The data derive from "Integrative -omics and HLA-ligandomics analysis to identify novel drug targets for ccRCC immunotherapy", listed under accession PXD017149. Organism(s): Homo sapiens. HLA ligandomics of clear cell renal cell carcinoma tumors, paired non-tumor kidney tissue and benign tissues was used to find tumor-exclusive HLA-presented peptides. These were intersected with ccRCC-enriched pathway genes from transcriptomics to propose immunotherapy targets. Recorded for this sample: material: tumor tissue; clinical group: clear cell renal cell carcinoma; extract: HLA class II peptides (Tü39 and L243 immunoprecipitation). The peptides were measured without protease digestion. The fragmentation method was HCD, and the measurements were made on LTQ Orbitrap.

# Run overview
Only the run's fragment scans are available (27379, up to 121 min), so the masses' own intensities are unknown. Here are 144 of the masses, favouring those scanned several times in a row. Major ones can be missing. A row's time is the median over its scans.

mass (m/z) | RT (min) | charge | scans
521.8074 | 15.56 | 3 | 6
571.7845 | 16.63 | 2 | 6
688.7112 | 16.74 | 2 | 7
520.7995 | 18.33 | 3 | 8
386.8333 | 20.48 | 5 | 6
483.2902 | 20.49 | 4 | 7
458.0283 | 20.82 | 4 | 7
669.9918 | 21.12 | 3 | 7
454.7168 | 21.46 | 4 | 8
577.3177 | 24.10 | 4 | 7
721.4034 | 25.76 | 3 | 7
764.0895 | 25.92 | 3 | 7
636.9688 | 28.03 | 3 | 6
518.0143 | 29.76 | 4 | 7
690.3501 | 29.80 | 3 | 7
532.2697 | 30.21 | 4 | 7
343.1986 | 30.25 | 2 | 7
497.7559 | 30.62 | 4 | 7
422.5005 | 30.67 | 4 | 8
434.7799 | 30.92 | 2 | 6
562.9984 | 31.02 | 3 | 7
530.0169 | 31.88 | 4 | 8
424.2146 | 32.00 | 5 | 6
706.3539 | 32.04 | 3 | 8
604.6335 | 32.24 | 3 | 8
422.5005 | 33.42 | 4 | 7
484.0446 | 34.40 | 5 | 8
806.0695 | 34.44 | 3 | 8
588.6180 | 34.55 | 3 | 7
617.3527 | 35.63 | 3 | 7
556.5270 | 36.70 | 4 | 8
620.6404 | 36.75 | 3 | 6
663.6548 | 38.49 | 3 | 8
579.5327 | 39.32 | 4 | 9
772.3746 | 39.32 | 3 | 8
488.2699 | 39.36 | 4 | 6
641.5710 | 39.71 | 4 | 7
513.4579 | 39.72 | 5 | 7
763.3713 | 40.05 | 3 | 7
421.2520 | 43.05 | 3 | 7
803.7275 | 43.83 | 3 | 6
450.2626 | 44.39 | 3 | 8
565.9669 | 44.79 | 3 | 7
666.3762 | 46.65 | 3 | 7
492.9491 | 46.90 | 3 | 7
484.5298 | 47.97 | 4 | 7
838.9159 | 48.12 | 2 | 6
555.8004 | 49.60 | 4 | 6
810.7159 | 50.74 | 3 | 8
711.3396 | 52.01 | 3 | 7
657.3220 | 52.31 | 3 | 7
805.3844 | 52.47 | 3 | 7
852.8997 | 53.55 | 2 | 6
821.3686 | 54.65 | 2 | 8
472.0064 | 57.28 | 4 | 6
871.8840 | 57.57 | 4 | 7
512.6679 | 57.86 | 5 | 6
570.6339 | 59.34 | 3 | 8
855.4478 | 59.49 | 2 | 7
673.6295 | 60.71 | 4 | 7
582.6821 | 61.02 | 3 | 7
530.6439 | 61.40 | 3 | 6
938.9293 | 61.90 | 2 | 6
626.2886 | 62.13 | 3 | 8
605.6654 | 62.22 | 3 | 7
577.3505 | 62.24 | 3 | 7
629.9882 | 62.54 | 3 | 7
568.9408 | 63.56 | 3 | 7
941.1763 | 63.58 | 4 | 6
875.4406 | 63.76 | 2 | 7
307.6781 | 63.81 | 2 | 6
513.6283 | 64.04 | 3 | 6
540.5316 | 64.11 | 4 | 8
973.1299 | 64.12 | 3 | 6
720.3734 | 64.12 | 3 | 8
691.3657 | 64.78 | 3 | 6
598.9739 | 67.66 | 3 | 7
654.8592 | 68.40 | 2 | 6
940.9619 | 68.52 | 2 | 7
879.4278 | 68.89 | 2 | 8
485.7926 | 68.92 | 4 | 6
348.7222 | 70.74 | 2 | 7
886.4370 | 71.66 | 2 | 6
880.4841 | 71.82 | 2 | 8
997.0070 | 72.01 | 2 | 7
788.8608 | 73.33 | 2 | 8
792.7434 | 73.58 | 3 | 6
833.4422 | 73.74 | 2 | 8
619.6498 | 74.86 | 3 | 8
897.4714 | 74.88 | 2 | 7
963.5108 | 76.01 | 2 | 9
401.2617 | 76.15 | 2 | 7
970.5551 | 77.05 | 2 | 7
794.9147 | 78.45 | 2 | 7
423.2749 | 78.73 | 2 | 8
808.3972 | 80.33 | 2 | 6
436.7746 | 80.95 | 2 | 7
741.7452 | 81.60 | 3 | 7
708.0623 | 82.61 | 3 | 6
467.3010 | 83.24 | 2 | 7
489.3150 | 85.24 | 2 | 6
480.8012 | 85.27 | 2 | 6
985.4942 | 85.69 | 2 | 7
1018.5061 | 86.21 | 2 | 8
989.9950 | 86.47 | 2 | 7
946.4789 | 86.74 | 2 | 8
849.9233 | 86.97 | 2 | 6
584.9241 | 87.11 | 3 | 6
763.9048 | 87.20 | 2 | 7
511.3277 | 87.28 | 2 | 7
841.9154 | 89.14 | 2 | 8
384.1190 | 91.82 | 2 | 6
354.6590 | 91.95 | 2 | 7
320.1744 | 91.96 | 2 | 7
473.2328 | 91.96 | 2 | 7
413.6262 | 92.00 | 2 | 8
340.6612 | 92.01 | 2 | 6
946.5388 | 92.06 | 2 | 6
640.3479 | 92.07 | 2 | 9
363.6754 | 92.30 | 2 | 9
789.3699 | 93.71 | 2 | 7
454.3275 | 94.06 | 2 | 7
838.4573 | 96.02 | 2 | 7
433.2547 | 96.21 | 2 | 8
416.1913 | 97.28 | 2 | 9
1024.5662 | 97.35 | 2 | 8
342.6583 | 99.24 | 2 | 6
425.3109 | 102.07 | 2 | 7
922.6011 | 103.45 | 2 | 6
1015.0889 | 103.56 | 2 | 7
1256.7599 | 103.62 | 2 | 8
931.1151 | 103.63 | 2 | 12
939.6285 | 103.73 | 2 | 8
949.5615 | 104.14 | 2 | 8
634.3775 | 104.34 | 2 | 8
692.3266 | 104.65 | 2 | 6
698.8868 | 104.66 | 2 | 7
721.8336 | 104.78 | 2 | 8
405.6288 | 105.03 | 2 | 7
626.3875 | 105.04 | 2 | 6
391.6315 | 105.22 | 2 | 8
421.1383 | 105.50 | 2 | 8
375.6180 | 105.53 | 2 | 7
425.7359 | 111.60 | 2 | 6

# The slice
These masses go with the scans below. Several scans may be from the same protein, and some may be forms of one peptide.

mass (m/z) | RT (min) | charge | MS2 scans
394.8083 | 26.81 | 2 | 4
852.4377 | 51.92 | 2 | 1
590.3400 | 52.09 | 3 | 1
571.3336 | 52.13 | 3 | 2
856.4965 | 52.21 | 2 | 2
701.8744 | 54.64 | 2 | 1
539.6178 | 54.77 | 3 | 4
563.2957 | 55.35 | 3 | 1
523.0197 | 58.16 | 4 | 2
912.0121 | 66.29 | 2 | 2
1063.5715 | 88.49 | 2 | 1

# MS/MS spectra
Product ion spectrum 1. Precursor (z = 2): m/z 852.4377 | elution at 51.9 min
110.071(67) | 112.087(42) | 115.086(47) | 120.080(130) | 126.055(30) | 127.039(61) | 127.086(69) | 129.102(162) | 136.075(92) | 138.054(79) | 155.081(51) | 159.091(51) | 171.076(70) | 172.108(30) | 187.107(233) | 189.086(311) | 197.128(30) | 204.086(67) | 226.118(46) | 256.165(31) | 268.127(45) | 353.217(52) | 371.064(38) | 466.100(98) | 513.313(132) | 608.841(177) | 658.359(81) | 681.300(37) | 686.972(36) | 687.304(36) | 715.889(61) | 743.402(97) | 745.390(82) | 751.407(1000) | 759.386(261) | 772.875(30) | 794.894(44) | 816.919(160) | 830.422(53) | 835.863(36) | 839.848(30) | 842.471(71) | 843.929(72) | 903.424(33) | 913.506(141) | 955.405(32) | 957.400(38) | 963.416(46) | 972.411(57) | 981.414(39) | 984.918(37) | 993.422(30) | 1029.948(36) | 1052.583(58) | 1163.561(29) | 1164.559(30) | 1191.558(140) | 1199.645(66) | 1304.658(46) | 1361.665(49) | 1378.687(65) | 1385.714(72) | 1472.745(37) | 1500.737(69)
Fragment matches:
112.09: imm(R-NH3)
120.08: imm(F)
187.11: y2+
513.31: y5+
608.84: y11++
743.40: y7+
751.41: y14++
759.39: b14++
842.47: y8+
843.93: prec-NH3++
913.51: y9+
1052.58: y10-NH3+
1163.56: a11+
1164.56: a11+ isotope
1191.56: b11+
1199.65: y11-NH3+
1361.67: b13+
1385.71: y13-NH3+
1500.74: b14-NH3+
Match: SDVGEFRAVTELGRPA [confident]

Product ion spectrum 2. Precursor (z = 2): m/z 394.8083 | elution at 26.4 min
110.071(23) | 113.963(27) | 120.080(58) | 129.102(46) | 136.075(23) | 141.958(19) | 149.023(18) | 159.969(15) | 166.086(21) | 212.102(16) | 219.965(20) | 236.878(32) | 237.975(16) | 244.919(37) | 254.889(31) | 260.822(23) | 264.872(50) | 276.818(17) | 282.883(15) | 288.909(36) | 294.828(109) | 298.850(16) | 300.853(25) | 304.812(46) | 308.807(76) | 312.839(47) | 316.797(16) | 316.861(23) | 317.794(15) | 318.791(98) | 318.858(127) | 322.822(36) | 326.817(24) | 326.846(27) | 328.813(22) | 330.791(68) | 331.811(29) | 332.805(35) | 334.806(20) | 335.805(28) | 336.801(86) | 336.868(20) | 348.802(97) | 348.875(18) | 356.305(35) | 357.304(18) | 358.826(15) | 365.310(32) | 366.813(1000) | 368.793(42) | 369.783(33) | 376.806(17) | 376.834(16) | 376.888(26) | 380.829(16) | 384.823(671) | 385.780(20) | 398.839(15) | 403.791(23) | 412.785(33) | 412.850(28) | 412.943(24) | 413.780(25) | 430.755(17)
Fragment matches: nothing assigned
Match: unknown

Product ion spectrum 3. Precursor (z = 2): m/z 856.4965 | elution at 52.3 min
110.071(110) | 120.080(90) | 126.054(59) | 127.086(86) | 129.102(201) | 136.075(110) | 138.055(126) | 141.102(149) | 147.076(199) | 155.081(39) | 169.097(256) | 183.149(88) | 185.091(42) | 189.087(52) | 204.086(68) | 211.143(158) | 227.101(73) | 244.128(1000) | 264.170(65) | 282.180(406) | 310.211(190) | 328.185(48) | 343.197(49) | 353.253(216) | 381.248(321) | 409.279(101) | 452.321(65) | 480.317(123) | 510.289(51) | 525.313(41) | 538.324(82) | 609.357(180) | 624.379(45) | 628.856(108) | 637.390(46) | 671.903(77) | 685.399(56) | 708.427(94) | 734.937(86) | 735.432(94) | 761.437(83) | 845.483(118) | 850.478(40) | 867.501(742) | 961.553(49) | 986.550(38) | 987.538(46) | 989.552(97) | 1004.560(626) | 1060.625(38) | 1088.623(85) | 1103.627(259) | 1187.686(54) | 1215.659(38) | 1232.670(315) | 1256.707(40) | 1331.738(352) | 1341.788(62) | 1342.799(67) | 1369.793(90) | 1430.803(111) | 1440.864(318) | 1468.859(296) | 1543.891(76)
Fragment matches:
110.07: imm(H)
141.10: a2+
147.08: y1+
169.10: b2+
183.15: int(PL-CO)
211.14: int(PL)
227.10: y2-NH3+
244.13: y2+
264.17: b3-H2O+
282.18: b3+
310.21: int(PLV)
328.19: int(VVE)
343.20: y3+
353.25: a4+
381.25: b4+
409.28: int(PLVV)
452.32: a5+
480.32: b5+
525.31: int(PARSI)
538.32: int(PLVVE)
609.36: b6+
624.38: int(PARSIV)
628.86: b12++
637.39: int(PLVVEV)
685.40: b13++
708.43: b7+
734.94: b14++
735.43: b14++ isotope
845.48: b8+
850.48: y8-NH3+
867.50: y8+
986.55: y9-H2O+
987.54: y9-NH3+
1004.56: y9+
1103.63: y10+
1232.67: y11+
1256.71: b12+
1331.74: y12+
1341.79: a13+
1342.80: a13+ isotope
1369.79: b13+
1430.80: y13+
1440.86: a14+
1468.86: b14+
1543.89: y14+
Match: APLVVEVHPARSIVPQ [confident]

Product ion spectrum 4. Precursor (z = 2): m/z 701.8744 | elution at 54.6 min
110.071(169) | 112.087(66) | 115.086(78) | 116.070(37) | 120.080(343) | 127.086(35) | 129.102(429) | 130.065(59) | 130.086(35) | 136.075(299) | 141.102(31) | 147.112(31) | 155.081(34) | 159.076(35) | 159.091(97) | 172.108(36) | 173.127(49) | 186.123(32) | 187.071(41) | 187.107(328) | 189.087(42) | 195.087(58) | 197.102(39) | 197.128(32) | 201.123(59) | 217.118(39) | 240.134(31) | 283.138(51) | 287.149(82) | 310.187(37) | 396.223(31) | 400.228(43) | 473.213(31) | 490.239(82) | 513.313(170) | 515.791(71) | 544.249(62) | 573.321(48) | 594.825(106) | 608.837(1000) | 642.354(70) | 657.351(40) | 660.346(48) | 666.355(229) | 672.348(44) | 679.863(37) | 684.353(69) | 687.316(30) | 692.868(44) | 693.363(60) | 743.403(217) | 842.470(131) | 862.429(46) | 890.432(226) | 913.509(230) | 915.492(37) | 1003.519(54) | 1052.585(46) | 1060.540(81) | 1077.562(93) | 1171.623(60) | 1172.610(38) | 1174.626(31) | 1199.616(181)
Against scan 1, the neutral mass is about 301.13 Da lighter. Recurring here: scan 1's y2+, y5+, y7+, y8+, y9+ and y11++. Moved by the same mass: that scan's b11+ to 890.43 (b8+ here), b13+ to 1060.54 (b10+ here).
Fragment matches:
112.09: imm(R-NH3)
120.08: imm(F)
159.08: a2+
173.13: int(VT-CO)
187.07: b2+
187.11: y2+
201.12: int(VT)
400.23: y4+
473.21: b4-NH3+
490.24: b4+
513.31: y5+
544.25: b5-NH3+
608.84: y11++
642.35: y6+
657.35: b12++
660.35: b6+
692.87: prec-H2O++
693.36: prec-NH3++
743.40: y7+
842.47: y8+
890.43: b8+
913.51: y9+
1003.52: b9+
1052.59: y10-NH3+
1060.54: b10+
1199.62: b11-NH3+
Match: GEFRAVTELGRPA [confident]

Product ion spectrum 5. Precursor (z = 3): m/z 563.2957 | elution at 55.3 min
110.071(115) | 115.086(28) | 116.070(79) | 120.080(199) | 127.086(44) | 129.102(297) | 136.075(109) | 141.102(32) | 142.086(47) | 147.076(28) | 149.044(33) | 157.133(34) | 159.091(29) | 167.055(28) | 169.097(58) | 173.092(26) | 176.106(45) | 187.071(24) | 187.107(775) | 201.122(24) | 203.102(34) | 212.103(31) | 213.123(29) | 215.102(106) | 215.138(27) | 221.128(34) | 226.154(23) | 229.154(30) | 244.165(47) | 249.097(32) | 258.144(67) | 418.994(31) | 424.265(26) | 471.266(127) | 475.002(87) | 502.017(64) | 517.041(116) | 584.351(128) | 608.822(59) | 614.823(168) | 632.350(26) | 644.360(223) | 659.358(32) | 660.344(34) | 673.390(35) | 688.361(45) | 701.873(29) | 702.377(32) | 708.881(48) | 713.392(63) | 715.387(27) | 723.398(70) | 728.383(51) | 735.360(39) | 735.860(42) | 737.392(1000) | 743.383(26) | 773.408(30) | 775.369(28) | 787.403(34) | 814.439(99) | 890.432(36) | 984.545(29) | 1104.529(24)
Fragment matches:
120.08: imm(F)
141.10: int(PA-CO)
169.10: int(PA)
187.07: int(GE)
187.11: a2+
201.12: int(VT)
215.10: b2+
258.14: y3+
424.27: int(LGRP)
471.27: y5+
584.35: y6+
644.36: y12++
708.88: y13++
713.39: y7+
728.38: y14-H2O++
737.39: y14++
775.37: b7+
814.44: y8+
984.55: y10+
1104.53: b10+
Match: DVGEFRAVTELGRPAA [confident]

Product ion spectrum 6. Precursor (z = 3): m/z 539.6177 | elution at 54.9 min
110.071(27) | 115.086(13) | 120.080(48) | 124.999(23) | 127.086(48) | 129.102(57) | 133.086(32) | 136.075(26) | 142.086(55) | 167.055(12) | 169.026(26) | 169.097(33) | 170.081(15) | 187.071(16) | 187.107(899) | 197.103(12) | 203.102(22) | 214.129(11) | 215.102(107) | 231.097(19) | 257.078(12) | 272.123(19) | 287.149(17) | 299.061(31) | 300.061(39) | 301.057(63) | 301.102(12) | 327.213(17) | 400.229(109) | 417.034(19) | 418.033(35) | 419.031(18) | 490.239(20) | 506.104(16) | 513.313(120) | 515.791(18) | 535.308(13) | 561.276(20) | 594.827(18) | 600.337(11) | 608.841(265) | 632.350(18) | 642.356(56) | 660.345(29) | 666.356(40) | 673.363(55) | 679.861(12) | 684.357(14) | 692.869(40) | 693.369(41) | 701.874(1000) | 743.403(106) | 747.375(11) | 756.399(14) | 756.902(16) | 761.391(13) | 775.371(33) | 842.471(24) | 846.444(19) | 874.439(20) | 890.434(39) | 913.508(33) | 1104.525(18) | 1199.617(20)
Compared with scan 5, the neutral mass is about 71.03 Da lighter. The peaks in common include scan 5's b2+, b7+ and b10+. Moved by the same mass: that scan's y3+ to 187.11 (y2+ here), y5+ to 400.23 (y4+ here), y6+ to 513.31 (y5+ here), y7+ to 642.36 (y6+ here), y8+ to 743.40 (y7+ here).
Fragment matches:
120.08: imm(F)
169.10: y2-H2O+
187.07: int(GE)
187.11: y2+
203.10: int(TE-CO)
214.13: int(GR)
215.10: b2+
231.10: int(TE)
272.12: b3+
327.21: int(RAV)
400.23: y4+
490.24: int(GEFR)
513.31: y5+
535.31: y10++
608.84: y11++
642.36: y6+
673.36: y12++
692.87: y13-H2O++
693.37: y13-H2O++ isotope
701.87: y13++
743.40: y7+
747.38: a7+
775.37: b7+
842.47: y8+
846.44: a8+
874.44: b8+
913.51: y9+
1104.53: b10+
Match: DVGEFRAVTELGRPA [confident]

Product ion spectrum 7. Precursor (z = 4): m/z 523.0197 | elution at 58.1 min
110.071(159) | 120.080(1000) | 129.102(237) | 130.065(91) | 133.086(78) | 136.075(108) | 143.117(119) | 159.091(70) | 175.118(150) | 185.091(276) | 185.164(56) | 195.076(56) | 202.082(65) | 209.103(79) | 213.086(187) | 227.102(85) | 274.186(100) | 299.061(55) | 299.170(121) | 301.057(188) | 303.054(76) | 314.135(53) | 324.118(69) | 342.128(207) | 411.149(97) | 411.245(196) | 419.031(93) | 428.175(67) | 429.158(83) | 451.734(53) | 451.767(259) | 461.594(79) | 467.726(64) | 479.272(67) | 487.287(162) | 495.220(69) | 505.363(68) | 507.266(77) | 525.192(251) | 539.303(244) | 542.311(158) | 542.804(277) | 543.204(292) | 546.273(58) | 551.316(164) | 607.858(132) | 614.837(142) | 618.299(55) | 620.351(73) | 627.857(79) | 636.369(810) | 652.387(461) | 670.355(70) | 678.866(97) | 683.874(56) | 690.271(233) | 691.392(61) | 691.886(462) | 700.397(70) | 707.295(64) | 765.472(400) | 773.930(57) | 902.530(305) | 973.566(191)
Fragment matches:
110.07: imm(H)
120.08: imm(F)
175.12: y1+
185.09: a2+
195.08: b2-H2O+
202.08: int(SN)
209.10: int(AH)
213.09: b2+
227.10: int(PE)
274.19: y2+
299.17: int(QGL)
314.14: a3+
324.12: b3-H2O+
342.13: b3+
411.15: b4-H2O+
411.25: y3+
428.18: int(PESN)
429.16: b4+
451.77: y7++
487.29: y8++
525.19: b5-H2O+
539.30: y4+
542.80: y9-NH3++
543.20: b5+
551.32: y9++
607.86: y10++
627.86: y11-NH3++
636.37: y11++
652.39: y5+
690.27: b6+
691.89: y12-NH3++
700.40: y12++
765.47: y6+
773.93: y13++
902.53: y7+
973.57: y8+
Match: DPESNFQGLQAHLLQHVR [fairly confident]

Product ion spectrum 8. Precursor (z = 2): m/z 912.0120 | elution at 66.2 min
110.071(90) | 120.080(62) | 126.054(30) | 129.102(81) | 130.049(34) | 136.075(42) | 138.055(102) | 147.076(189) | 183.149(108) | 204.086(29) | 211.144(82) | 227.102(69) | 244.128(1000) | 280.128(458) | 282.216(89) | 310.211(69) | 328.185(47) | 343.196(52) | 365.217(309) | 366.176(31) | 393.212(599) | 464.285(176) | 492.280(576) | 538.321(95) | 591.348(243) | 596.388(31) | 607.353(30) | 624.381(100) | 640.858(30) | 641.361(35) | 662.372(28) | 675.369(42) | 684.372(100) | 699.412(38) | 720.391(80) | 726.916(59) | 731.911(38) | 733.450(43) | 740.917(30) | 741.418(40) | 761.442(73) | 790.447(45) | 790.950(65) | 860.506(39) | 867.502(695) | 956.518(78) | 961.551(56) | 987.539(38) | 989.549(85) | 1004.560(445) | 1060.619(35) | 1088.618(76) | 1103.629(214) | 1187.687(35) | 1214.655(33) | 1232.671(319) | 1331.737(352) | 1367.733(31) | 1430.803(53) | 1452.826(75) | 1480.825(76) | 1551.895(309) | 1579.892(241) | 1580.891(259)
Relative to scan 3, the neutral mass is about 111.03 Da heavier. The peaks in common include scan 3's y2+, y3+, y8+, y9+, y10+, y11+, y12+ and y13+. Shifted by that mass: that scan's b2+ to 280.13 (b3+ here), b3+ to 393.21 (b4+ here), b4+ to 492.28 (b5+ here), b5+ to 591.35 (b6+ here), b6+ to 720.39 (b7+ here).
Fragment matches:
110.07: imm(H)
130.05: y1-NH3+
147.08: y1+
183.15: int(PL-CO)
211.14: int(PL)
227.10: y2-NH3+
244.13: y2+
280.13: b3+
310.21: int(PLV)
328.19: int(VVE)
343.20: y3+
365.22: a4+
366.18: int(EVH)
393.21: b4+
464.29: a5+
492.28: b5+
538.32: int(PLVVE)
591.35: b6+
624.38: int(PARSIV)
640.86: b12++
641.36: b12++ isotope
675.37: b13-H2O++
684.37: b13++
699.41: y6+
720.39: b7+
731.91: b14-H2O++
740.92: b14++
741.42: b14++ isotope
790.45: b15++
790.95: b15++ isotope
867.50: y8+
956.52: b9+
987.54: y9-NH3+
1004.56: y9+
1103.63: y10+
1214.66: y11-H2O+
1232.67: y11+
1331.74: y12+
1367.73: b13+
1430.80: y13+
1452.83: a14+
1480.83: b14+
1551.90: a15+
1579.89: b15+
1580.89: b15+ isotope
Match: (pyro)-QAPLVVEVHPARSIVPQ [confident]

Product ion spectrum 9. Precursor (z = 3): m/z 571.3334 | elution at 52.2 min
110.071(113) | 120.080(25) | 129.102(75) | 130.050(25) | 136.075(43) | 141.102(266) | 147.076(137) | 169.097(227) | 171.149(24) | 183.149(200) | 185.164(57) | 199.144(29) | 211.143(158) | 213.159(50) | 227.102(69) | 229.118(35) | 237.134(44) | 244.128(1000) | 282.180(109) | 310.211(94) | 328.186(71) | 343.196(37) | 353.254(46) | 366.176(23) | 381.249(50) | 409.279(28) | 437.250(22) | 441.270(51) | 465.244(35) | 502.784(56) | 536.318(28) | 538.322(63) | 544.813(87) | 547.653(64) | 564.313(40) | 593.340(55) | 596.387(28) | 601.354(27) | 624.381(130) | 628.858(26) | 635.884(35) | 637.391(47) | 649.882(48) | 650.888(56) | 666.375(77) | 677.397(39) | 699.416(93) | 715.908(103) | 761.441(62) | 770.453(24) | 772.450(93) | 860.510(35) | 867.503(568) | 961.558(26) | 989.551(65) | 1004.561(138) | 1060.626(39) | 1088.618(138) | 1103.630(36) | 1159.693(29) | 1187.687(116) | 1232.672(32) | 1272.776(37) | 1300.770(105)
Same neutral mass as scan 3, in a different charge state and at about the same time. Shared peaks include scan 3's b12++, y1+, y2+, y3+, y8+, y9+, y10+ and y11+.
Fragment matches:
110.07: imm(H)
130.05: y1-NH3+
141.10: a2+
147.08: y1+
169.10: b2+
171.15: int(VV-CO)
183.15: int(PL-CO)
185.16: int(LV-CO)
199.14: int(VV)
211.14: int(PL)
213.16: int(LV)
227.10: y2-NH3+
229.12: int(VE)
237.13: int(VH)
244.13: y2+
282.18: b3+
310.21: int(PLV)
328.19: int(VVE)
343.20: y3+
353.25: a4+
366.18: int(EVH)
381.25: b4+
409.28: int(PLVV)
441.27: int(LVVE)
465.24: int(VEVH)
502.78: y9++
538.32: int(PLVVE)
547.65: y15+++
624.38: int(PARSIV)
628.86: b12++
637.39: int(PLVVEV)
666.38: y12++
699.42: y6+
715.91: y13++
770.45: y7+
772.45: y14++
867.50: y8+
1004.56: y9+
1103.63: y10+
1232.67: y11+
Match: APLVVEVHPARSIVPQ [confident]

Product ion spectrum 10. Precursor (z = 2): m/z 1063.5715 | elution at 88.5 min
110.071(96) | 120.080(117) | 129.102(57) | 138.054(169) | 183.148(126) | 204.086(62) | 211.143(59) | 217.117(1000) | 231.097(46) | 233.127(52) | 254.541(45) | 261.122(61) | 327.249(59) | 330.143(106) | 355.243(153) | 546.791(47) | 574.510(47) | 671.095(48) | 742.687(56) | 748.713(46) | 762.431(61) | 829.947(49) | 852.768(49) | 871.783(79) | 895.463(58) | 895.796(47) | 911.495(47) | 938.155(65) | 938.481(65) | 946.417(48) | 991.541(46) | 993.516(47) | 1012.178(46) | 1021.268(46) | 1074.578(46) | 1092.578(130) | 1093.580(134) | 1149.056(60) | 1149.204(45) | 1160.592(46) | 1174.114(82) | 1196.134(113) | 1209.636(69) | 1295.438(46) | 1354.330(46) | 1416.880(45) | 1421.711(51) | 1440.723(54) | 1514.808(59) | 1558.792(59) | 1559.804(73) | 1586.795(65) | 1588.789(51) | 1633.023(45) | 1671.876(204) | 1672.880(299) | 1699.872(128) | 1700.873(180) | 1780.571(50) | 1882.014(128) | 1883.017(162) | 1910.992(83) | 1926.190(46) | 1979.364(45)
Fragment matches:
120.08: imm(F)
217.12: y2+
327.25: a3+
355.24: b3+
546.79: b9++
762.43: b6+
991.54: b8+
1074.58: b9-H2O+
1092.58: b9+
1093.58: b9+ isotope
1421.71: b12-H2O+
1558.79: a13+
1559.80: a13+ isotope
1586.80: b13+
1671.88: a14+
1672.88: a14+ isotope
1699.87: b14+
1700.87: b14+ isotope
Match: RVVPYFTQTPYSFLPLPT [fairly confident]

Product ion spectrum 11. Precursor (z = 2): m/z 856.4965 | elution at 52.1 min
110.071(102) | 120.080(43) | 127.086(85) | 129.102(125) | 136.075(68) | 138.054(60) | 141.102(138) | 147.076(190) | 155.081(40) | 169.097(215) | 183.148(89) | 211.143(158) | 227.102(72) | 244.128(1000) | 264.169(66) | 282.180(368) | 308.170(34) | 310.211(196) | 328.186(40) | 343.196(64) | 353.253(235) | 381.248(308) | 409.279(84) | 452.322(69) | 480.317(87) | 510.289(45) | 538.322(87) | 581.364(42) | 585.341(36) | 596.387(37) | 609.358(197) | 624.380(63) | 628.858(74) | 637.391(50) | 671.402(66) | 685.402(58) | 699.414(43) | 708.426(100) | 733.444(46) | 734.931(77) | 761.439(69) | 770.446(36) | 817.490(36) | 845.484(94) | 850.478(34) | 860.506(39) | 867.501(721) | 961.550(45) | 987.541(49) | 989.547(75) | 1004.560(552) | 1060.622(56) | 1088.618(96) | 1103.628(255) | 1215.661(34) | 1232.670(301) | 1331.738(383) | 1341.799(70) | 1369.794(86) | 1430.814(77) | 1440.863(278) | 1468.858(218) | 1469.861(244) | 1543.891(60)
The same precursor as scan 3 and at about the same time. The peaks in common include scan 3's y3+, y8+, y9+, y10+, y11+, y12+, y13+ and y14+.
Fragment matches:
110.07: imm(H)
141.10: a2+
147.08: y1+
169.10: b2+
183.15: int(PL-CO)
211.14: int(PL)
227.10: y2-NH3+
244.13: y2+
264.17: b3-H2O+
282.18: b3+
310.21: int(PLV)
328.19: int(VVE)
343.20: y3+
353.25: a4+
381.25: b4+
409.28: int(PLVV)
452.32: a5+
480.32: b5+
538.32: int(PLVVE)
581.36: a6+
585.34: b11++
609.36: b6+
624.38: int(PARSIV)
628.86: b12++
637.39: int(PLVVEV)
685.40: b13++
699.41: y6+
708.43: b7+
734.93: b14++
770.45: y7+
817.49: a8+
845.48: b8+
850.48: y8-NH3+
867.50: y8+
987.54: y9-NH3+
1004.56: y9+
1103.63: y10+
1232.67: y11+
1331.74: y12+
1341.80: a13+
1369.79: b13+
1430.81: y13+
1440.86: a14+
1468.86: b14+
1469.86: b14+ isotope
1543.89: y14+
Match: APLVVEVHPARSIVPQ [confident]

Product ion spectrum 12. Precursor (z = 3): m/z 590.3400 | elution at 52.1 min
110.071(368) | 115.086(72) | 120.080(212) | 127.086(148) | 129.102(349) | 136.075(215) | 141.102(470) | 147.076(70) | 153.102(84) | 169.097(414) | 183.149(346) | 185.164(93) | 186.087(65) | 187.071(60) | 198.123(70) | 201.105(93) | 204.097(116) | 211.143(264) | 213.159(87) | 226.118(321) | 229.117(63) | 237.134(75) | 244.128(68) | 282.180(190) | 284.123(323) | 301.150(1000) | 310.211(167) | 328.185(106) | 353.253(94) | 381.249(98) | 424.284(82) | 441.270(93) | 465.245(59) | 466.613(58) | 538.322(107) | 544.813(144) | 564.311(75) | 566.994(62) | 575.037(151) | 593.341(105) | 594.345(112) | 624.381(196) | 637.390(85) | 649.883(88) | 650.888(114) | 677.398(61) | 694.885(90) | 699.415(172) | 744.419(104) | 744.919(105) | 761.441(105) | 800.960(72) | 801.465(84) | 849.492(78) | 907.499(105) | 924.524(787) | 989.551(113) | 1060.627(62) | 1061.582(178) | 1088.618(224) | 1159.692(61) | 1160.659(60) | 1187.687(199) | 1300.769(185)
Against scan 3, the neutral mass is about 57.02 Da heavier. Shared peaks include that scan's b2+, b3+ and b4+. Shifted by that mass: that scan's y1+ to 204.10 (y2+ here), y2+ to 301.15 (y3+ here), y8+ to 924.52 (y9+ here), y9+ to 1061.58 (y10+ here), y10+ to 1160.66 (y11+ here).
Fragment matches:
110.07: imm(H)
141.10: a2+
169.10: b2+
183.15: int(PL-CO)
185.16: int(LV-CO)
186.09: y2-H2O+
187.07: y2-NH3+
198.12: int(PQ-CO)
204.10: y2+
211.14: int(PL)
213.16: int(LV)
226.12: int(PQ)
229.12: int(VE)
237.13: int(VH)
282.18: b3+
284.12: y3-NH3+
301.15: y3+
310.21: int(PLV)
328.19: int(VVE)
353.25: a4+
381.25: b4+
441.27: int(LVVE)
465.25: int(VEVH)
538.32: int(PLVVE)
624.38: int(PARSIV)
637.39: int(PLVVEV)
694.89: y13++
744.42: y14++
744.92: y14++ isotope
800.96: y15++
801.47: y15++ isotope
849.49: y16++
907.50: y9-NH3+
924.52: y9+
1061.58: y10+
1160.66: y11+
Match: APLVVEVHPARSIVPQG [confident]

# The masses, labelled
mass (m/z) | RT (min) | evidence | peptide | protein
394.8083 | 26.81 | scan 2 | unknown | -
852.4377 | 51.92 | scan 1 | SDVGEFRAVTELGRPA | HLA-DPB1
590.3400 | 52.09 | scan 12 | APLVVEVHPARSIVPQG | HSPG2
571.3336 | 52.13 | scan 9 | APLVVEVHPARSIVPQ | HSPG2
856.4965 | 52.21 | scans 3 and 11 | APLVVEVHPARSIVPQ | HSPG2
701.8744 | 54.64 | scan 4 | GEFRAVTELGRPA | HLA-DPB1
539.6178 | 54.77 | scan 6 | DVGEFRAVTELGRPA | HLA-DPB1
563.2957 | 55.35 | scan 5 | DVGEFRAVTELGRPAA | HLA-DPB1
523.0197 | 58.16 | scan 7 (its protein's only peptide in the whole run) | DPESNFQGLQAHLLQHVR | H6PD (rests on one peptide)
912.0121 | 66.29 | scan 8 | (pyro)-QAPLVVEVHPARSIVPQ | HSPG2
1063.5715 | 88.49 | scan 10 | RVVPYFTQTPYSFLPLPT | HSPG2

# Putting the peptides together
- Scans 1, 4, 5 and 6: 4 peptides of HLA class II histocompatibility antigen, DP beta 1 chain (HLA-DPB1, P04440). These scans cover residues 69-85 of its 258 residues.
- Scans 3, 8, 9, 10, 11 and 12: 4 peptides of Basement membrane-specific heparan sulfate proteoglycan core protein (HSPG2, P98160). These scans cover residues 1674-1691 and 3661-3678 of its 4391 residues.